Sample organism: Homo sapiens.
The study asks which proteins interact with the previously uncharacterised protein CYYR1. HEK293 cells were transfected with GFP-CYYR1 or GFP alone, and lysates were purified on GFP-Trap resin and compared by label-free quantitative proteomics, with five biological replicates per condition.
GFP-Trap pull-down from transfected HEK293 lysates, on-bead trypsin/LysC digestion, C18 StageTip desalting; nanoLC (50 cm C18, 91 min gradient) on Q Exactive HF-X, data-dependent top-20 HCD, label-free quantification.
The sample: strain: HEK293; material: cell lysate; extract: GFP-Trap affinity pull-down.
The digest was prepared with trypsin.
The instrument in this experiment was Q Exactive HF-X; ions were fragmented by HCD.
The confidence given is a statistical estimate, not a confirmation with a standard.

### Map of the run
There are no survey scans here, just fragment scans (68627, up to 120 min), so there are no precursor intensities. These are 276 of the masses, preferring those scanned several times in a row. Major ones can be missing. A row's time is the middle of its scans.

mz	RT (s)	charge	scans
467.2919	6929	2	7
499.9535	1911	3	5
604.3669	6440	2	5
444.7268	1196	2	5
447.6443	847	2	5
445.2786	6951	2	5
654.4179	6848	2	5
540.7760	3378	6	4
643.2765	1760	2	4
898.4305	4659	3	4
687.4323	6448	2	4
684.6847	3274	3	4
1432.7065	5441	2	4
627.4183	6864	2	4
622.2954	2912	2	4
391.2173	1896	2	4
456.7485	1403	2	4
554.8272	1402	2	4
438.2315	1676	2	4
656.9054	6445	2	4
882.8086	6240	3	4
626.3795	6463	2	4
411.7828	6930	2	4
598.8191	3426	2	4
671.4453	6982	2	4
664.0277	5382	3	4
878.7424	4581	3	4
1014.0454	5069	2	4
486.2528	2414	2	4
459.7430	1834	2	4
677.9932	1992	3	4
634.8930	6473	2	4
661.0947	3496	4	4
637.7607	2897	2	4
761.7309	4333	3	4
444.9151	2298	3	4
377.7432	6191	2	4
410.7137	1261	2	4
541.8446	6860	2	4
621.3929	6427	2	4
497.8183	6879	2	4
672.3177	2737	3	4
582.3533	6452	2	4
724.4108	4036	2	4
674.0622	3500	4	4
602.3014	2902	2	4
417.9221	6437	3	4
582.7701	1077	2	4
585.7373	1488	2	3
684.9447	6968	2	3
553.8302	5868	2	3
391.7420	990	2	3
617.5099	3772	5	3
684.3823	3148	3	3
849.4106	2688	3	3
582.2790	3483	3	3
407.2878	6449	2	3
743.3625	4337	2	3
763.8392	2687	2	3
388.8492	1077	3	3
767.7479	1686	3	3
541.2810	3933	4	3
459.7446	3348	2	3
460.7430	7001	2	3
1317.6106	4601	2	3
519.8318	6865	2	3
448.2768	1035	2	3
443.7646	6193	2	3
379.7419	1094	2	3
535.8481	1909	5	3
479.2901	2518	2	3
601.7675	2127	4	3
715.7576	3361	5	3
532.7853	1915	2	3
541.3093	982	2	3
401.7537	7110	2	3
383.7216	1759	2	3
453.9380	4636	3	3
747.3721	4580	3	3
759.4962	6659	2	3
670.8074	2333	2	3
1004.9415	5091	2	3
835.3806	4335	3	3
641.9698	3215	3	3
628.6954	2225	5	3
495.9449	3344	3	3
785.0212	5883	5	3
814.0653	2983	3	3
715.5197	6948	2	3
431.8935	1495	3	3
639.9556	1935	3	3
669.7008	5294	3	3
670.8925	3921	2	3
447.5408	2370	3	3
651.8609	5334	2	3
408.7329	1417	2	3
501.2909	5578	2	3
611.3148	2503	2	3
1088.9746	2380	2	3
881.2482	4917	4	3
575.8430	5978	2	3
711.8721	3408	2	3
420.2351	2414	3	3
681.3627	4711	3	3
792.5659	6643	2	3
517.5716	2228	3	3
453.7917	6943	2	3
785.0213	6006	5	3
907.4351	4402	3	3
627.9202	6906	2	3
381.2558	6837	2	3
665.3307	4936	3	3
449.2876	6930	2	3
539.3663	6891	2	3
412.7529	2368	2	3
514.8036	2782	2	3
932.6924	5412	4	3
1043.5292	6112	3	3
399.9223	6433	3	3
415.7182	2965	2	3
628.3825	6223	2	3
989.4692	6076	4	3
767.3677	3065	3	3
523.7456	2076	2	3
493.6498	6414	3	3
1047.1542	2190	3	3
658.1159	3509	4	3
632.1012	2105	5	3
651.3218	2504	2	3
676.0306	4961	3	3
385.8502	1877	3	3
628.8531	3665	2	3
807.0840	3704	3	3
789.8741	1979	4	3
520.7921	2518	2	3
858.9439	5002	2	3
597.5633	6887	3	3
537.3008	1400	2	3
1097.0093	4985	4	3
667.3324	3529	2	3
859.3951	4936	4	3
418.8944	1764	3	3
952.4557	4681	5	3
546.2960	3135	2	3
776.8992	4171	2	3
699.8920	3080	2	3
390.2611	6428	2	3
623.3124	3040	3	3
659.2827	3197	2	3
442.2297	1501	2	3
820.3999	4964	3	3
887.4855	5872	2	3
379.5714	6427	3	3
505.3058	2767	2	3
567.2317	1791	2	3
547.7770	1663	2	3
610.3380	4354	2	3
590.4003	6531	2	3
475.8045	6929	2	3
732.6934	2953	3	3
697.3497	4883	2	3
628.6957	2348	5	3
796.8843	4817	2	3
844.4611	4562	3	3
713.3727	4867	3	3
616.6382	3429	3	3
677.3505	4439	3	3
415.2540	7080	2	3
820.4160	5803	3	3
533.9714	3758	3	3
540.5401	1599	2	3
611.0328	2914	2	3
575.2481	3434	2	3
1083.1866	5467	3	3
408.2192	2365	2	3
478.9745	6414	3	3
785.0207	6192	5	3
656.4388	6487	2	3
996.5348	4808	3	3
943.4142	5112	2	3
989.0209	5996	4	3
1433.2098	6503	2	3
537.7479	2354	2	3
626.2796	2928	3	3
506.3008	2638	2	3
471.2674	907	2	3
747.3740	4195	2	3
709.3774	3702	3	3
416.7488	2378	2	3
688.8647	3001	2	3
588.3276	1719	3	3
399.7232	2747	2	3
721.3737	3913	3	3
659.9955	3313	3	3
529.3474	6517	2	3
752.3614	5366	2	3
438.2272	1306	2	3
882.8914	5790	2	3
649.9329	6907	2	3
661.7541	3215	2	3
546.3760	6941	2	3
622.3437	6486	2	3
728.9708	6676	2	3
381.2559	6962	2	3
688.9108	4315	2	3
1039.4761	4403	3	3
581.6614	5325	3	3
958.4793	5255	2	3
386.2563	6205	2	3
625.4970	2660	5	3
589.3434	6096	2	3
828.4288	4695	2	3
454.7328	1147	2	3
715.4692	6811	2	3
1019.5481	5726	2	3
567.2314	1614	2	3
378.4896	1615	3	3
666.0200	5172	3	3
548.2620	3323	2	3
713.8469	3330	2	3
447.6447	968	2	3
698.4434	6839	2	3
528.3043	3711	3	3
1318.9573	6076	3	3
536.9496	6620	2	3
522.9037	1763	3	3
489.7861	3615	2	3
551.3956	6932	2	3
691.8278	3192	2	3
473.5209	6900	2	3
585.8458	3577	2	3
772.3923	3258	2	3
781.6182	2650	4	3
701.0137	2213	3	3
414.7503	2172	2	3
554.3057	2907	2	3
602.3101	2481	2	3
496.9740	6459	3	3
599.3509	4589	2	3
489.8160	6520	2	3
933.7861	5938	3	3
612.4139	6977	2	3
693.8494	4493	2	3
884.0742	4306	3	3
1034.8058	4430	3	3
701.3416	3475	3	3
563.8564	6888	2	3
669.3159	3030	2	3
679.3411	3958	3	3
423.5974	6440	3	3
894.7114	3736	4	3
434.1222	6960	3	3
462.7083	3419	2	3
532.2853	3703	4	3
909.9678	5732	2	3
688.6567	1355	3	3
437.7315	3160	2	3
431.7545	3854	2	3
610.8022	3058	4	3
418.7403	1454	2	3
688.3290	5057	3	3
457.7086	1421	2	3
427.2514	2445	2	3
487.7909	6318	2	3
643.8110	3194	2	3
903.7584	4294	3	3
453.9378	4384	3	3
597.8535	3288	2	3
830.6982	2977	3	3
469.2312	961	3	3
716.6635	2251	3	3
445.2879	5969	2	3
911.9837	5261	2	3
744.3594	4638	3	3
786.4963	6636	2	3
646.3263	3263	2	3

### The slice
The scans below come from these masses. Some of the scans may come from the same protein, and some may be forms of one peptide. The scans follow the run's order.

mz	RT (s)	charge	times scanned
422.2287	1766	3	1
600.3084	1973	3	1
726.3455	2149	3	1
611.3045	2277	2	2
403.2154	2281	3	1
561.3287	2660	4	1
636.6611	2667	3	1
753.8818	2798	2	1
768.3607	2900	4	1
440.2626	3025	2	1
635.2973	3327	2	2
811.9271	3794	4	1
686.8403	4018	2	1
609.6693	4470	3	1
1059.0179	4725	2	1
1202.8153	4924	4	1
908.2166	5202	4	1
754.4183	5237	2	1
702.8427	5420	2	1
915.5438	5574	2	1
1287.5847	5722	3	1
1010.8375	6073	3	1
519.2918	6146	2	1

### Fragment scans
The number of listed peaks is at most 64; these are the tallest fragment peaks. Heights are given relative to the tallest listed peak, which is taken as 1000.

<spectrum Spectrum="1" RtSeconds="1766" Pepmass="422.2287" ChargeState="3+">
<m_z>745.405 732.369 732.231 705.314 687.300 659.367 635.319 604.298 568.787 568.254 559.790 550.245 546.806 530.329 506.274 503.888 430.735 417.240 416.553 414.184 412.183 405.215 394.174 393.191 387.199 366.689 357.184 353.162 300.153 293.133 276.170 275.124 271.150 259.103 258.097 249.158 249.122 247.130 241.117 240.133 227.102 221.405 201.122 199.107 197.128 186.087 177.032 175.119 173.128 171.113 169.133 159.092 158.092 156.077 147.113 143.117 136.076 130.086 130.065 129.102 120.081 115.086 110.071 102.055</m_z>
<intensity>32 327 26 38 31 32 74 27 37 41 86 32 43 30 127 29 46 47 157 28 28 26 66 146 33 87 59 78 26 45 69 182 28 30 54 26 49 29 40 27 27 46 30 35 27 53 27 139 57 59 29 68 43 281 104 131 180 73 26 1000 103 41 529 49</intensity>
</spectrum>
Candidate sequences:
* KEFKPEISMR, 99%
Protein: Protein diaphanous homolog 3 (DIAPH3, Q9NSV4)
Annotated peaks: 102.055 immonium E; 120.081 immonium F; 158.092 y1-NH3; 175.119 y1; 240.133 b2-H2O; 241.117 b2-NH3; 366.689 y6^2+; 387.199 b3-H2O; 393.191 y3; 405.215 b3; 416.553 precursor-NH3^3+; 430.735 y7^2+; 506.274 y4; 559.790 y9-H2O^2+; 568.787 y9^2+; 635.319 y5; 732.369 y6

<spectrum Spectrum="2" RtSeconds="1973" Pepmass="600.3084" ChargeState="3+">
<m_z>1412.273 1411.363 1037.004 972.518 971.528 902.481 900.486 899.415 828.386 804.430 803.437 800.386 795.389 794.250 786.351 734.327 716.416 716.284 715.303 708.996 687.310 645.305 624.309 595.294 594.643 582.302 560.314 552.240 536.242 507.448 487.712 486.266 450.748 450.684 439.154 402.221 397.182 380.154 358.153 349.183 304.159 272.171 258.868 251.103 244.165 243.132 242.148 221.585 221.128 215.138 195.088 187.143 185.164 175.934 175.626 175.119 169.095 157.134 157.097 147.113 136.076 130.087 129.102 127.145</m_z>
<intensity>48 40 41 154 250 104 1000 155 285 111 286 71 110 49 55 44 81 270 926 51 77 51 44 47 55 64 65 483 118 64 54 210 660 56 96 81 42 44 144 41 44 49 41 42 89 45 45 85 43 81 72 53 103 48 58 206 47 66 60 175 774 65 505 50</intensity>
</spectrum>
Candidate sequences:
* HGDEIYIAPSGVQKER, 99%
Protein: Methylthioribulose-1-phosphate dehydratase (APIP, Q96GX9)
Annotated peaks: 129.102 GV-CO internal; 136.076 immonium Y; 157.097 GV internal; 169.095 AP internal; 175.119 y1; 195.088 b2; 215.138 EI-CO internal; 243.132 EI internal; 304.159 y2; 358.153 b6^2+; 402.221 y7^2+; 439.154 b4; 450.748 y8^2+; 486.266 y9^2+; 552.240 b5; 560.314 y4; 687.310 a6; 715.303 b6; 803.437 y7; 828.386 b7; 899.415 b8; 900.486 y8; 971.528 y9

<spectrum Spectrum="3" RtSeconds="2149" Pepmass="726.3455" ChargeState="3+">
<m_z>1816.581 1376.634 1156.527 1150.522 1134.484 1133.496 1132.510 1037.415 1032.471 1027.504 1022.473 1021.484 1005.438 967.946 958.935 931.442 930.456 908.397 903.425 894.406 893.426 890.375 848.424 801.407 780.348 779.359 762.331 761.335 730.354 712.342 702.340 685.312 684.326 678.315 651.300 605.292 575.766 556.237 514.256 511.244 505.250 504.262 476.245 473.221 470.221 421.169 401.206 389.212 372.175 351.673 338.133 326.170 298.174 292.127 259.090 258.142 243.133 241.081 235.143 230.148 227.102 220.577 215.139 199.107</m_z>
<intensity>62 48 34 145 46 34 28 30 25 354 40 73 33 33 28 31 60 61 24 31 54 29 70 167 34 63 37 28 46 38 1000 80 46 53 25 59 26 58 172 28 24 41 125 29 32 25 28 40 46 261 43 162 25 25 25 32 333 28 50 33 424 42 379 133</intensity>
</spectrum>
Candidate sequences:
* LEETKEYQEPEVPESNQK, 99%
Protein: Dual specificity protein kinase TTK (TTK, P33981)
Annotated peaks: 199.107 EP-CO internal; 215.139 a2; 227.102 EP internal; 230.148 TK internal; 241.081 EE-H2O internal; 243.133 b2; 258.142 y2-NH3; 259.090 EE internal; 292.127 YQ internal; 326.170 PEV internal; 351.673 y6^2+; 372.175 b3; 389.212 y3; 401.206 y7^2+; 421.169 EYQ internal; 473.221 b4; 476.245 y4; 505.250 y9-H2O^2+; 511.244 b8^2+; 514.256 y9^2+; 556.237 PESNQ internal; 575.766 b9^2+; 605.292 y5; 684.326 y6-H2O; 685.312 y6-NH3; 702.340 y6; 712.342 b6-H2O; 730.354 b6; 780.348 y13-NH3^2+; 801.407 y7; 893.426 b7; 903.425 y15^2+; 930.456 y8; 958.935 y16-H2O^2+; 967.946 y16^2+; 1021.484 b8; 1027.504 y9; 1032.471 y17^2+; 1132.510 b9-H2O; 1133.496 b9-NH3; 1150.522 b9; 1156.527 y10; 1376.634 b11

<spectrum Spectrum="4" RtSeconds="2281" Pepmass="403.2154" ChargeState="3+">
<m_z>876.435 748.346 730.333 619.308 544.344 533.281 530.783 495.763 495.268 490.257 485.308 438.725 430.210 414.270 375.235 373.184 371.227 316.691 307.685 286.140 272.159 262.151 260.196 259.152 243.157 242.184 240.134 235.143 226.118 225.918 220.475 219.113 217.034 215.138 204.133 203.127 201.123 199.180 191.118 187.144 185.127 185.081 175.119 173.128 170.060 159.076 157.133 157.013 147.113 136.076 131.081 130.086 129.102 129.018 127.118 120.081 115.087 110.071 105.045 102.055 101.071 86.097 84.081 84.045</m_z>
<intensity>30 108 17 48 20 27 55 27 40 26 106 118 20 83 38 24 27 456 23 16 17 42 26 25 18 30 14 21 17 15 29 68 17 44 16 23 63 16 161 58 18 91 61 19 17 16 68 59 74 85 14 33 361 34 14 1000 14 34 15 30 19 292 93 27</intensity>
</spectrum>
Candidate sequences:
* FALKEEDISR, 99%
Protein: Mitochondrial fission regulator 1-like (MTFR1L, Q9H019)
Annotated peaks: 84.045 immonium E-H2O; 84.081 immonium K-NH3; 86.097 immonium L/I; 102.055 immonium E; 120.081 immonium F; 157.133 AL-CO internal; 173.128 IS-CO internal; 175.119 y1; 185.127 AL internal; 191.118 a2; 201.123 IS internal; 219.113 b2; 242.184 LK internal; 262.151 y2; 371.227 LKE internal; 375.235 y3; 430.210 y7-NH3^2+; 438.725 y7^2+; 490.257 y4; 495.268 y8^2+; 530.783 y9^2+; 619.308 y5; 730.333 y6-H2O; 748.346 y6; 876.435 y7

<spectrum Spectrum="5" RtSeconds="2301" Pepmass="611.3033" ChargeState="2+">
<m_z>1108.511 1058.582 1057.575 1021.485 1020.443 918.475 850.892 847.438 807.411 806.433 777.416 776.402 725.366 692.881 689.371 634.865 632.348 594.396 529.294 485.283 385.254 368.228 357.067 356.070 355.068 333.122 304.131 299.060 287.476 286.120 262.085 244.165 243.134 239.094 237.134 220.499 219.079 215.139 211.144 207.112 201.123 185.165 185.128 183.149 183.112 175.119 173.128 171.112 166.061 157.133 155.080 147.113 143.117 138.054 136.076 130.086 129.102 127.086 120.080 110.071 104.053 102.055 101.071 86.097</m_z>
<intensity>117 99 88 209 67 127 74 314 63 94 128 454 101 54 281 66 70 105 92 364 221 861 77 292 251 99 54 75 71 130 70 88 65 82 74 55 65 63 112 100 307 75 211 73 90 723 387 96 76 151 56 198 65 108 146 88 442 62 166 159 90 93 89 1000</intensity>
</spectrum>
Candidate sequences: unassigned

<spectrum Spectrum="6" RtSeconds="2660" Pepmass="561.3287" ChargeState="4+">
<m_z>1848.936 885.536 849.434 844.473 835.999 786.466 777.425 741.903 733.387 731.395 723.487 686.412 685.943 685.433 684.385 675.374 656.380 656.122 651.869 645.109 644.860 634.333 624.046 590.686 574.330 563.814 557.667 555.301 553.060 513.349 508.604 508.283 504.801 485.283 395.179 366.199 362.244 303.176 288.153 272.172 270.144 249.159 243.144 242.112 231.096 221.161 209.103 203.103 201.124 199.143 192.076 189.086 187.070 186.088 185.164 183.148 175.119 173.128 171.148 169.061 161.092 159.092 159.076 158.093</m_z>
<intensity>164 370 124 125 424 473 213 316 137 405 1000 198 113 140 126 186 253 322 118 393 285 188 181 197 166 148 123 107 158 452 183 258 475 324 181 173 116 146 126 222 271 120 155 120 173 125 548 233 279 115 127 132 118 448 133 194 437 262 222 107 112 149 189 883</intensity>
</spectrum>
Candidate sequences:
* NASTVVVSDKYNLKPIPLKR, 90%
Protein: Serine/threonine-protein phosphatase 1 regulatory subunit 10 (PPP1R10, Q96QC0)
Annotated peaks: 158.093 a2; 169.061 b2-NH3; 175.119 y1; 186.088 b2; 270.144 STV-H2O internal; 288.153 STV internal; 362.244 y6^2+; 513.349 y4; 557.667 y14^3+; 590.686 y15^3+; 685.433 y11^2+; 686.412 y18^3+; 723.487 y6; 786.466 y13^2+; 835.999 y14^2+; 885.536 y15^2+
Probably co-isolated: AHWPTSFHEDKQVTSALAGR (4+), giving 209.103 b2; 303.176 y3; 395.179 b3; 574.330 y6; 675.374 y7

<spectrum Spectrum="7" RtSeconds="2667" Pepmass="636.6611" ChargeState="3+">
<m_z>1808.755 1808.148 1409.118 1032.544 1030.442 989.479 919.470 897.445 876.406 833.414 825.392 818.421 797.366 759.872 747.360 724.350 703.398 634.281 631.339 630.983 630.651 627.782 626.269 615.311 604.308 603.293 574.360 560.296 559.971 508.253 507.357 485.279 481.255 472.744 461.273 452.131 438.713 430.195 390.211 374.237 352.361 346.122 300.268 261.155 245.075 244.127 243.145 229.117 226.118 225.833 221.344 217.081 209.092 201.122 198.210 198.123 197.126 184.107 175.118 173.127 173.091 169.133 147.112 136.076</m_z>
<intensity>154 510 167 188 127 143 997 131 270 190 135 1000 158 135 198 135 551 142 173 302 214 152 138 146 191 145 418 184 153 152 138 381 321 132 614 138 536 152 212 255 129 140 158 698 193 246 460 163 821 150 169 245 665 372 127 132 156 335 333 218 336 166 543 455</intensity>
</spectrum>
Candidate sequences:
* NKFKNEDLTDELSLNK, 99%
Protein: Dual specificity protein kinase TTK (TTK, P33981)
Annotated peaks: 147.112 y1; 173.127 LS-CO internal; 201.122 LS internal; 217.081 TD internal; 226.118 b2-NH3; 229.117 DL internal; 243.145 b2; 244.127 y2-NH3; 245.075 ED internal; 261.155 y2; 346.122 TDE internal; 374.237 y3; 390.211 b3; 430.195 b7-NH3^2+; 438.713 b7^2+; 461.273 y4; 574.360 y5; 603.293 b10^2+; 630.651 precursor-H2O^3+; 630.983 precursor-NH3^3+; 703.398 y6; 724.350 b12^2+; 759.872 y13^2+; 818.421 y7; 833.414 y14^2+; 876.406 b7; 919.470 y8; 1032.544 y9

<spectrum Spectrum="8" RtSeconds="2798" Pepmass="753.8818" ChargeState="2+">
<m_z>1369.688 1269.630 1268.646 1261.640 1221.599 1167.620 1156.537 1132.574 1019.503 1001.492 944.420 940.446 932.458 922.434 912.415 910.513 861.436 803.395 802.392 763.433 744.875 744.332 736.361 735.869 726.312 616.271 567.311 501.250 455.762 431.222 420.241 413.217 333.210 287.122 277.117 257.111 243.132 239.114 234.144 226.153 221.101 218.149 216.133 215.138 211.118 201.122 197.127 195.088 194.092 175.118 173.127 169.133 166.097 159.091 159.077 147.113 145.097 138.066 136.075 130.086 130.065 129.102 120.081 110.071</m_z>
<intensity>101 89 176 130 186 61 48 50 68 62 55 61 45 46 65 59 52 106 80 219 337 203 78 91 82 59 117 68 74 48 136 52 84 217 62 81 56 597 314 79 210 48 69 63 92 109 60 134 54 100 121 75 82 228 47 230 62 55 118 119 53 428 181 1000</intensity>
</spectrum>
Candidate sequences:
* HTTFEQPVFSVSK, 99%
Protein: Dual specificity protein kinase TTK (TTK, P33981)
Annotated peaks: 110.071 immonium H; 120.081 immonium F; 129.102 y1-H2O; 130.086 y1-NH3; 147.113 y1; 169.133 PV-CO internal; 197.127 PV internal; 211.118 a2; 216.133 y2-H2O; 221.101 b2-H2O; 234.144 y2; 239.114 b2; 277.117 FE internal; 333.210 y3; 420.241 y4; 567.311 y5; 616.271 b5; 726.312 b6-H2O; 744.332 b6; 744.875 precursor-H2O^2+; 763.433 y7; 922.434 b8-H2O; 940.446 b8; 1156.537 b10-H2O; 1167.620 y10; 1268.646 y11; 1369.688 y12

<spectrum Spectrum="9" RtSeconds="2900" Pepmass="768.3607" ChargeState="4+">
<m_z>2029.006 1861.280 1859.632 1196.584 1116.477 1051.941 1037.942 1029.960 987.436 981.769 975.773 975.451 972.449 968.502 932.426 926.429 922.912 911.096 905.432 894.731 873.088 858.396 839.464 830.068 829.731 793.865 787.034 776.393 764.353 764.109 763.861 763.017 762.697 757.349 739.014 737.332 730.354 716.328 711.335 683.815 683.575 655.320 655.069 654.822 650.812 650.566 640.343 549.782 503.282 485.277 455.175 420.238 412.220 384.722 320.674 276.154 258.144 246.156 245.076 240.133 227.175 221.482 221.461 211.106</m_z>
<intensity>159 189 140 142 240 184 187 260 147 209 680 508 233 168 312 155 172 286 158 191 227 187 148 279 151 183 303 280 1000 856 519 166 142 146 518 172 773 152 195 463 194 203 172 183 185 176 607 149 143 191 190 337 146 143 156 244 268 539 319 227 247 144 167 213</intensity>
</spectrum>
Candidate sequences: no peptide assigned

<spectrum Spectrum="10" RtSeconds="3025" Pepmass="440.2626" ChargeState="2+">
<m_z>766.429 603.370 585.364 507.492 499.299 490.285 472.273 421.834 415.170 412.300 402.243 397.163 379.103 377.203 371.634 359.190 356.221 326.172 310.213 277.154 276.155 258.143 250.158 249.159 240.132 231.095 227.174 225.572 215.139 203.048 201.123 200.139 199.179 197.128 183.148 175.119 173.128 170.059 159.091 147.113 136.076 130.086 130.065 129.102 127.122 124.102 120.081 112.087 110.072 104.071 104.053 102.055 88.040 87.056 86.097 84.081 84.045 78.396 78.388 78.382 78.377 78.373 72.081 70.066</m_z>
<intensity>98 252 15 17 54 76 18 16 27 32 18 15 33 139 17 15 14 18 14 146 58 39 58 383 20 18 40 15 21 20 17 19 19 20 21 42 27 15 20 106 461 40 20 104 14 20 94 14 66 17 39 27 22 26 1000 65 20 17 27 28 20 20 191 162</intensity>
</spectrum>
Candidate sequences:
* LYLLTEK, 99%
Protein: Thiopurine S-methyltransferase (TPMT, P51580)
Annotated peaks: 84.045 immonium E-H2O; 84.081 immonium K-NH3; 86.097 immonium L/I; 102.055 immonium E; 129.102 y1-H2O; 130.086 y1-NH3; 136.076 immonium Y; 147.113 y1; 197.128 LT-H2O internal; 199.179 LL-CO internal; 215.139 LT internal; 227.174 LL internal; 231.095 TE internal; 249.159 a2; 258.143 y2-H2O; 276.155 y2; 277.154 b2; 359.190 y3-H2O; 377.203 y3; 472.273 y4-H2O; 490.285 y4; 585.364 y5-H2O; 603.370 y5; 766.429 y6

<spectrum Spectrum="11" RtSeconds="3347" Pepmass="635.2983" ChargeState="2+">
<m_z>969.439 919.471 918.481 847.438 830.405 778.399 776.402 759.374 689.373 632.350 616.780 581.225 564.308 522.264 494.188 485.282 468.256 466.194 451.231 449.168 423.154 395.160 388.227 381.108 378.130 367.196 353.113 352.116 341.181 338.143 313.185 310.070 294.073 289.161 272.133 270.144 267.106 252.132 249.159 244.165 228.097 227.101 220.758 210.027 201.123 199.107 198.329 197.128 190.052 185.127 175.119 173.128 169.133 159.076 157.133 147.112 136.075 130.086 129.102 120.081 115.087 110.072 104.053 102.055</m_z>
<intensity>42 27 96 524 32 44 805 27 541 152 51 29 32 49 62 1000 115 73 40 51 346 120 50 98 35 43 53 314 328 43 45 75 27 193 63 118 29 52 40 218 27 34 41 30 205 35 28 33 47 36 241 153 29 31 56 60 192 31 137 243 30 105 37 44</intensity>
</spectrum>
Candidate sequences: unknown

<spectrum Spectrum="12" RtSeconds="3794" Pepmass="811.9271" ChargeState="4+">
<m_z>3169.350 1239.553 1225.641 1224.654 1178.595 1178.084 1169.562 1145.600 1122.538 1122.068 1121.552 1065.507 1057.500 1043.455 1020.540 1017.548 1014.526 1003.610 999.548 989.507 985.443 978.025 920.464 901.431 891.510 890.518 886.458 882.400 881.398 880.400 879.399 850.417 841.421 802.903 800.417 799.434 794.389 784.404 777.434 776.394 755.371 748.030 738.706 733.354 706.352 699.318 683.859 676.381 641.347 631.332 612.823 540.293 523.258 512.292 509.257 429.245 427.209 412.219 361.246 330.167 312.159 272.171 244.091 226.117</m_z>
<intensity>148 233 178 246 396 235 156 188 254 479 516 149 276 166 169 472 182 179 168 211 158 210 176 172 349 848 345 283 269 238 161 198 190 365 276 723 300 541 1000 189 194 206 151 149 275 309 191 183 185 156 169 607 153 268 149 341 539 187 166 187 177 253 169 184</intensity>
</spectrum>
Candidate sequences:
* SVQNSHFKEPLVSDEKSSELIITDSITLK, 90%
Protein: Dual specificity protein kinase TTK (TTK, P33981)
Annotated peaks: 330.167 SEL internal; 361.246 y3; 676.381 y6; 683.859 b12^2+; 748.030 b20^3+; 777.434 y7; 890.518 y8; 1003.610 y9; 1057.500 b9; 1121.552 b20^2+; 1169.562 b21-NH3^2+; 1178.084 b21^2+; 1178.595 b21^2+ 13C; 1225.641 b22-H2O^2+

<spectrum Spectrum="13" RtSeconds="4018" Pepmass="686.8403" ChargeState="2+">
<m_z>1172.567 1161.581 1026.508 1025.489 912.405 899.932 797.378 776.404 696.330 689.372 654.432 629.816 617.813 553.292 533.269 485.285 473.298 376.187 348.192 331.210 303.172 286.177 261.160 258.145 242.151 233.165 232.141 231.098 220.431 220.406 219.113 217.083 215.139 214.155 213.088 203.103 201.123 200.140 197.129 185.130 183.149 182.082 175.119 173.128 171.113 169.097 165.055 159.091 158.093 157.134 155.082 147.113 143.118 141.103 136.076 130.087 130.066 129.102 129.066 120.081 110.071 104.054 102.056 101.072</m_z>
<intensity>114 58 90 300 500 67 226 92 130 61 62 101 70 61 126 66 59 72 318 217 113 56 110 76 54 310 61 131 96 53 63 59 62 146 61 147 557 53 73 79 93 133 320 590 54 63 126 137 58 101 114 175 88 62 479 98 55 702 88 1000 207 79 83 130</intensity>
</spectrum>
Candidate sequences:
* SLFIDTYSDVGR, 99%
Protein: F-box only protein 3 (FBXO3, Q9UK99)
Annotated peaks: 120.081 immonium F; 136.076 immonium Y; 158.093 y1-NH3; 173.128 a2; 175.119 y1; 201.123 b2; 217.083 DT internal; 232.141 y2; 233.165 LF-CO internal; 261.160 LF internal; 331.210 y3; 348.192 b3; 376.187 FID internal; 533.269 y5; 696.330 y6; 797.378 y7; 912.405 y8; 1025.489 y9; 1172.567 y10

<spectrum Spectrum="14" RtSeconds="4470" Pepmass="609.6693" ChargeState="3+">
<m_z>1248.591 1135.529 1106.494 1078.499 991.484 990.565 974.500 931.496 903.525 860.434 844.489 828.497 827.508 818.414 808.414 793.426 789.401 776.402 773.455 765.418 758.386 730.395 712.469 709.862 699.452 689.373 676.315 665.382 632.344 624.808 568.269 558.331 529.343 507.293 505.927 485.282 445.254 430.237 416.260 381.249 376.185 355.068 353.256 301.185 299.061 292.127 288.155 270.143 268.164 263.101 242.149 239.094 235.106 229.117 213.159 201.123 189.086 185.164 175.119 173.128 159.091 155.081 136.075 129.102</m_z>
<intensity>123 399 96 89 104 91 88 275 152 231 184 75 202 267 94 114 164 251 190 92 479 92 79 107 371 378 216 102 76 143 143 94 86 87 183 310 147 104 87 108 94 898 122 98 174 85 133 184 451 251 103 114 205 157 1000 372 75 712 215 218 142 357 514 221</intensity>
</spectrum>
Candidate sequences:
* LVVPGLLGSMALSNHYR, 99%
Protein: F-box only protein 3 (FBXO3, Q9UK99)
Annotated peaks: 136.075 immonium Y; 175.119 y1; 185.164 a2; 213.159 b2; 268.164 PGL internal; 381.249 PGLL internal; 505.927 y14^3+; 568.269 y10^2+; 624.808 y11^2+; 676.315 y5; 709.862 y13^2+; 758.386 y14^2+; 789.401 y6; 860.434 y7; 991.484 y8; 1078.499 y9; 1135.529 y10

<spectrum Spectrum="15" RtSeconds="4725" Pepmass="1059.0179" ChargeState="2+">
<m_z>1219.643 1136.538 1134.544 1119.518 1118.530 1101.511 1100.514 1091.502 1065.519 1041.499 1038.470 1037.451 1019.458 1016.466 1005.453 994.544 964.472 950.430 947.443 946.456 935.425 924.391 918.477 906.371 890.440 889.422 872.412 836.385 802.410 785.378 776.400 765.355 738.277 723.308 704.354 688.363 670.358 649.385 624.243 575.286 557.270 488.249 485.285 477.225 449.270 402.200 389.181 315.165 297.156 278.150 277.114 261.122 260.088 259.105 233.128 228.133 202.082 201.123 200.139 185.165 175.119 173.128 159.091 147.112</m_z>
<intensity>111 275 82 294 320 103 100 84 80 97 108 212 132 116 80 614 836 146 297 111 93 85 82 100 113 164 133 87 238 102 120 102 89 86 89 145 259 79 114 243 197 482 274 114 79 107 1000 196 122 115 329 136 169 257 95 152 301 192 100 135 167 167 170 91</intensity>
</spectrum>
Candidate sequences: no peptide assigned

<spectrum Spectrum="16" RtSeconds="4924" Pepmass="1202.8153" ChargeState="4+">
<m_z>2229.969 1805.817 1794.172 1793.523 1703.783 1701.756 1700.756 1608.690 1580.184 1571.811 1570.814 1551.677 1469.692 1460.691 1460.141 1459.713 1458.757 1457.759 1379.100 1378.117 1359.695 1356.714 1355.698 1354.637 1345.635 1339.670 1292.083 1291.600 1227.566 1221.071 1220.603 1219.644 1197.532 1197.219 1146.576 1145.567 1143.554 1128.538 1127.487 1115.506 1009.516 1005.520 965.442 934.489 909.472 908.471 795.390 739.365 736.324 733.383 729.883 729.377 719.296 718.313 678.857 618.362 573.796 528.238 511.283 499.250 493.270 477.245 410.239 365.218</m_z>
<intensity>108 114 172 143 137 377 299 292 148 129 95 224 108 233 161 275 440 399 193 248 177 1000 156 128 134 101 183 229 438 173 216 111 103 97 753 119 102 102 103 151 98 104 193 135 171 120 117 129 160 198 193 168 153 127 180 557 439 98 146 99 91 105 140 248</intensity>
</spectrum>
Candidate sequences: no peptide assigned

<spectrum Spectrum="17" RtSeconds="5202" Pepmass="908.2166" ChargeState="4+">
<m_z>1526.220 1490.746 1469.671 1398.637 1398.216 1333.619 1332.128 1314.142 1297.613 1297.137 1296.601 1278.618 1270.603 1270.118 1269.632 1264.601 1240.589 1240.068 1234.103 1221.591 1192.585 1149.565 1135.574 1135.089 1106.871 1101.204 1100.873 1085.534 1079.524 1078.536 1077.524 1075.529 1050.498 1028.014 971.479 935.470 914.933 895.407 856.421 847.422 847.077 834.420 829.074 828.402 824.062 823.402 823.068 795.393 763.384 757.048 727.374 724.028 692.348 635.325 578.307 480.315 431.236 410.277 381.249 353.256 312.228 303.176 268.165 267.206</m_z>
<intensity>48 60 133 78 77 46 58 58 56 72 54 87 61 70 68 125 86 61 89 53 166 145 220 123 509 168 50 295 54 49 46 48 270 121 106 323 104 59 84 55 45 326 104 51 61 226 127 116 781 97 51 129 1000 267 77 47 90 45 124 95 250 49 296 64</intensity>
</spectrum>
Compared with scan 14, the neutral mass is about 1802.85 Da heavier. Shifted by that mass, divided by the ion's charge: scan 14's y10^2+ to 1469.671 (y27^2+ here), y11^2+ to 1526.220 (y28^2+ here), y14^3+ to 1106.871 (y31^3+ here).
Candidate sequences:
* LVVPGLLGSMALSNHYRSEDLLDVDTAAGGFQQR, 99%
Protein: F-box only protein 3 (FBXO3, Q9UK99)
Annotated peaks: 268.165 PGL internal; 303.176 y2; 312.228 b3; 381.249 PGLL internal; 431.236 y3; 578.307 y4; 635.325 y5; 692.348 y6; 763.384 y7; 834.420 y8; 935.470 y9; 1050.498 y10; 1106.871 y31^3+; 1149.565 y11; 1240.068 y22^2+; 1264.601 y12; 1296.601 y23^2+; 1332.128 y24^2+; 1469.671 y27^2+; 1490.746 y14; 1526.220 y28^2+

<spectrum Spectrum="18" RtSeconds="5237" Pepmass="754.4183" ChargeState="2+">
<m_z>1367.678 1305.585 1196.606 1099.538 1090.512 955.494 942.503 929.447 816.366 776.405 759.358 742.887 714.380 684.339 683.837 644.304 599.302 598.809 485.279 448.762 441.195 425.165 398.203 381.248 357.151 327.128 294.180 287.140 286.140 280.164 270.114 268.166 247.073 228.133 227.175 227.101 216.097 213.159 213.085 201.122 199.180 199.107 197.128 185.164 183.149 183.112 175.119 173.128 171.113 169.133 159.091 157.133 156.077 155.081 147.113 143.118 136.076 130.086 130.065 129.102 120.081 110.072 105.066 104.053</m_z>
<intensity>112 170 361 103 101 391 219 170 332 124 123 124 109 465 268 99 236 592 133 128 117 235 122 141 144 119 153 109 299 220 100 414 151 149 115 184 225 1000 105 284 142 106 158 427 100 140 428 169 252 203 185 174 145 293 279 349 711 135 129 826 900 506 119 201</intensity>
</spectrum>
Relative to scan 14, the neutral mass is about 319.16 Da lighter. The peaks in common include scan 14's b2. Shifted by that mass, divided by the ion's charge: scan 14's y5 to 357.151 (y3 here), y10 to 816.366 (y8 here), y14^2+ to 598.809 (y12^2+ here).
Candidate sequences:
* LVVPGLLGSMALSNH, 99%
Protein: F-box only protein 3 (FBXO3, Q9UK99)
Annotated peaks: 104.053 immonium M; 110.072 immonium H; 156.077 y1; 185.164 a2; 213.159 b2; 268.166 PGL internal; 357.151 y3; 381.248 PGLL internal; 598.809 y12^2+; 816.366 y8; 929.447 y9; 1196.606 y12

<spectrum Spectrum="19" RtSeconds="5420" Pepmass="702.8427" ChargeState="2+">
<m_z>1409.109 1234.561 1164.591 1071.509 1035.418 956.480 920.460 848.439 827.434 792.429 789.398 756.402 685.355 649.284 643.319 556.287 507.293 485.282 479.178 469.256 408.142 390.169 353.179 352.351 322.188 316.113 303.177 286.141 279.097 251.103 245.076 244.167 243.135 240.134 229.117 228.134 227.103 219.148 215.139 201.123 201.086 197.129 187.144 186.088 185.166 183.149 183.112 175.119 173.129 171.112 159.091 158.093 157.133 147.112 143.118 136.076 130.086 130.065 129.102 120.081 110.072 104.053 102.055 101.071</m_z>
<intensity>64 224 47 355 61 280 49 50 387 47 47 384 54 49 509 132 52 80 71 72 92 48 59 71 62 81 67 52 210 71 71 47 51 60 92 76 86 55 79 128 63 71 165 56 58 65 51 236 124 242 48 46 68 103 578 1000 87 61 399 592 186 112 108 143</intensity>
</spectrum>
Candidate sequences:
* GIYDEAISSFFR, 99%
Protein: Tubulin epsilon chain (TUBE1, Q9UJT0)
Annotated peaks: 102.055 immonium E; 120.081 immonium F; 136.076 immonium Y; 143.118 a2; 158.093 y1-NH3; 171.112 b2; 173.129 IS-CO internal; 175.119 y1; 183.112 IS-H2O internal; 201.086 EA internal; 201.123 IS internal; 245.076 DE internal; 251.103 YD-CO internal; 279.097 YD internal; 316.113 DEA internal; 322.188 y2; 408.142 YDE internal; 469.256 y3; 479.178 YDEA internal; 556.287 y4; 643.319 y5; 649.284 b6; 756.402 y6; 827.434 y7; 956.480 y8; 1071.509 y9; 1234.561 y10

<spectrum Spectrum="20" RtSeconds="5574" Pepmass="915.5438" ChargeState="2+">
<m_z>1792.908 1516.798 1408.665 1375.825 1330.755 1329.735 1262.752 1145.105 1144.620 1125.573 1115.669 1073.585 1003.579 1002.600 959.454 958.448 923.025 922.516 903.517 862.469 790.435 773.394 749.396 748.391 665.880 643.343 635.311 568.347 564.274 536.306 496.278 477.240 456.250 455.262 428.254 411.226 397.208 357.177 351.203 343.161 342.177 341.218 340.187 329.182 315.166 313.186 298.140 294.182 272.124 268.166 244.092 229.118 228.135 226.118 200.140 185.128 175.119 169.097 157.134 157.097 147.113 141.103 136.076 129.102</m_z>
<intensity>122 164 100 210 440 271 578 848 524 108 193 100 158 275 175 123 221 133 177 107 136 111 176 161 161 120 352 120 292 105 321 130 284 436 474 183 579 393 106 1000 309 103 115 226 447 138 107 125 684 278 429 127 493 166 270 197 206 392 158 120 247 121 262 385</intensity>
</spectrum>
Candidate sequences:
* NLNLIFIVLETGRVTK, 99%
Protein: SOSS complex subunit B1 (NABP2, Q9BQ15)
Annotated peaks: 129.102 y1-H2O; 147.113 y1; 200.140 a2; 228.135 b2; 341.218 LNL internal; 342.177 b3; 455.262 b4; 568.347 b5; 790.435 y7; 903.517 y8; 1002.600 y9; 1115.669 y10; 1262.752 y11; 1375.825 y12
Probably co-isolated: IAQPSMTASPQTEEFFDLIASSQSR (3+), giving 175.119 y1; 185.128 b2; 313.186 b3; 477.240 y4; 564.274 y5; 635.311 y6; 748.391 y7

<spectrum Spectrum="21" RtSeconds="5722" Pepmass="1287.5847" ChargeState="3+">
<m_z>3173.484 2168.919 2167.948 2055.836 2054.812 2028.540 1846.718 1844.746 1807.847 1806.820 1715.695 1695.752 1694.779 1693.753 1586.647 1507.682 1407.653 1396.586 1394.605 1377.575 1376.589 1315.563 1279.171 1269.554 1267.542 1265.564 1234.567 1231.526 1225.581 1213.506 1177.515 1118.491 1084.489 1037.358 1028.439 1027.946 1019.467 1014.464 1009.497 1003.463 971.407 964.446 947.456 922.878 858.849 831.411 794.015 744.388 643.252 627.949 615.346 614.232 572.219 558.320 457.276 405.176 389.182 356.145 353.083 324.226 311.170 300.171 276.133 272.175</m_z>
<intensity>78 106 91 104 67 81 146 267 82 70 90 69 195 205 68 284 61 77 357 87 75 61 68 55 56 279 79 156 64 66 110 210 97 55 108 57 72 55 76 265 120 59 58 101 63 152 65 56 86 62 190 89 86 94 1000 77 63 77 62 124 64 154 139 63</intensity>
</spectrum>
Candidate sequences:
* FQELSWDHTSPEEEEPILWLEFDGDSEGTPVNK, 99%
Protein: FERM domain-containing protein 8 (FRMD8, Q9BZ67)
Annotated peaks: 272.175 LW-CO internal; 276.133 b2; 300.171 LW internal; 311.170 PVN internal; 324.226 PIL internal; 356.145 PEE internal; 405.176 b3; 457.276 y4; 558.320 y5; 615.346 y6; 744.388 y7; 831.411 y8; 922.878 b15^2+; 971.407 b16^2+; 1003.463 y10; 1027.946 b17^2+; 1028.439 b17^2+ 13C; 1084.489 b18^2+; 1118.491 y11; 1177.515 b19^2+; 1213.506 b10-H2O; 1225.581 b20-NH3^2+; 1231.526 b10; 1265.564 y12; 1376.589 y13-H2O; 1377.575 y13-NH3; 1394.605 y13; 1507.682 y14; 1586.647 b13; 1693.753 y15; 1715.695 b14; 1806.820 y16; 1844.746 b15; 2167.948 b18

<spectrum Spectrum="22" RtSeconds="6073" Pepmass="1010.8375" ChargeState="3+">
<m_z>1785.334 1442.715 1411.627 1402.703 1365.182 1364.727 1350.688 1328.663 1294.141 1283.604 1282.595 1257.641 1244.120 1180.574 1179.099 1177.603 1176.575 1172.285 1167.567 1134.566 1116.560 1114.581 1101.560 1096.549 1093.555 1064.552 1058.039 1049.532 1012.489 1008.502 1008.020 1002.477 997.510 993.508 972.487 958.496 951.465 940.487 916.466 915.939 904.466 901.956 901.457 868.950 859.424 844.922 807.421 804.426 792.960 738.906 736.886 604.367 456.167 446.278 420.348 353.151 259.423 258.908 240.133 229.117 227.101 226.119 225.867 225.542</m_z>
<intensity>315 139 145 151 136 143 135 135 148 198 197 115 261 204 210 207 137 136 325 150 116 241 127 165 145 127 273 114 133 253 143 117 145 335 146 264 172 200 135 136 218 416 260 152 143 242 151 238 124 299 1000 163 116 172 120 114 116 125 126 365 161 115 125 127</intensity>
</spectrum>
Candidate sequences:
* EVNTTEELEALITDPDEMRMQALLIR, 90%
Protein: Protein fem-1 homolog A (FEM1A, Q9BSK4)
Annotated peaks: 229.117 b2; 736.886 y12^2+; 844.922 y14^2+; 901.457 y15^2+; 901.956 y15^2+ 13C; 993.508 y17^2+; 1049.532 y18-NH3^2+; 1058.039 y18^2+; 1114.581 y19^2+; 1179.099 y20^2+; 1294.141 y22^2+; 1442.715 y25-NH3^2+

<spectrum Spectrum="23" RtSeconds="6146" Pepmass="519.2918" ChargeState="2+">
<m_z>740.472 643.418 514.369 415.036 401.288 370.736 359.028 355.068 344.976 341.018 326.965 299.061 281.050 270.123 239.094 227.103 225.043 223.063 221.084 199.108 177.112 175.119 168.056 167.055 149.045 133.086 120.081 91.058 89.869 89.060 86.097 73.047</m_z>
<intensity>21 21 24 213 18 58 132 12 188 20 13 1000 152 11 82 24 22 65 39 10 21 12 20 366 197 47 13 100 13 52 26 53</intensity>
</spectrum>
Candidate sequences:
* (-17.03)-QWPELLLR, 90%
Protein: FERM domain-containing protein 8 (FRMD8, Q9BZ67) (or a close relative)
Annotated peaks: 86.097 immonium L/I; 175.119 y1; 270.123 a2; 370.736 y6^2+; 401.288 y3; 514.369 y4; 643.418 y5; 740.472 y6

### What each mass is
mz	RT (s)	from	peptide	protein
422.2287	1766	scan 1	KEFKPEISMR	DIAPH3
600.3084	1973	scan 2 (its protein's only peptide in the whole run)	HGDEIYIAPSGVQKER	APIP (rests on one peptide)
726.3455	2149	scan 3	LEETKEYQEPEVPESNQK	TTK
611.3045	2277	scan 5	unlabelled	-
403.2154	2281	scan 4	FALKEEDISR	MTFR1L
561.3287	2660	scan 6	NASTVVVSDKYNLKPIPLKR	PPP1R10
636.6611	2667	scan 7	NKFKNEDLTDELSLNK	TTK
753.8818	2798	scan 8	HTTFEQPVFSVSK	TTK
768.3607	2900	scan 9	unlabelled	-
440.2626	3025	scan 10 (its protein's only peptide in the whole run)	LYLLTEK	TPMT (rests on one peptide)
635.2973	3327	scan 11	unlabelled	-
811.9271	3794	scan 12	SVQNSHFKEPLVSDEKSSELIITDSITLK	TTK
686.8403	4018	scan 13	SLFIDTYSDVGR	FBXO3
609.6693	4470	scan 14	LVVPGLLGSMALSNHYR	FBXO3
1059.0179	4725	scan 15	unlabelled	-
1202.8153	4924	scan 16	unlabelled	-
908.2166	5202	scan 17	LVVPGLLGSMALSNHYRSEDLLDVDTAAGGFQQR	FBXO3
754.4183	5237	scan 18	LVVPGLLGSMALSNH	FBXO3
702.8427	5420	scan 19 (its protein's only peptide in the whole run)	GIYDEAISSFFR	TUBE1 (rests on one peptide)
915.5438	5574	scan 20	NLNLIFIVLETGRVTK	NABP2
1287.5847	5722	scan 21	FQELSWDHTSPEEEEPILWLEFDGDSEGTPVNK	FRMD8
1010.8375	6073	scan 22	EVNTTEELEALITDPDEMRMQALLIR	FEM1A
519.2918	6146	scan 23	(-17.03)-QWPELLLR	FRMD8 (or a close relative)

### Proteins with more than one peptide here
- Scans 3, 7, 8 and 12: 4 peptides of Dual specificity protein kinase TTK (TTK, P33981). These scans cover residues 25-40, 329-357, 368-385 and 422-434 of its 857 residues.
- Scans 13, 14, 17 and 18: 4 peptides of F-box only protein 3 (FBXO3, Q9UK99). These scans cover residues 77-88 and 154-187 of its 471 residues.
- Scans 21 and 23: 2 peptides of FERM domain-containing protein 8 (FRMD8, Q9BZ67). These scans cover residues 100-107 and 317-349 of its 464 residues. 1 of the peptides could also come from a close relative.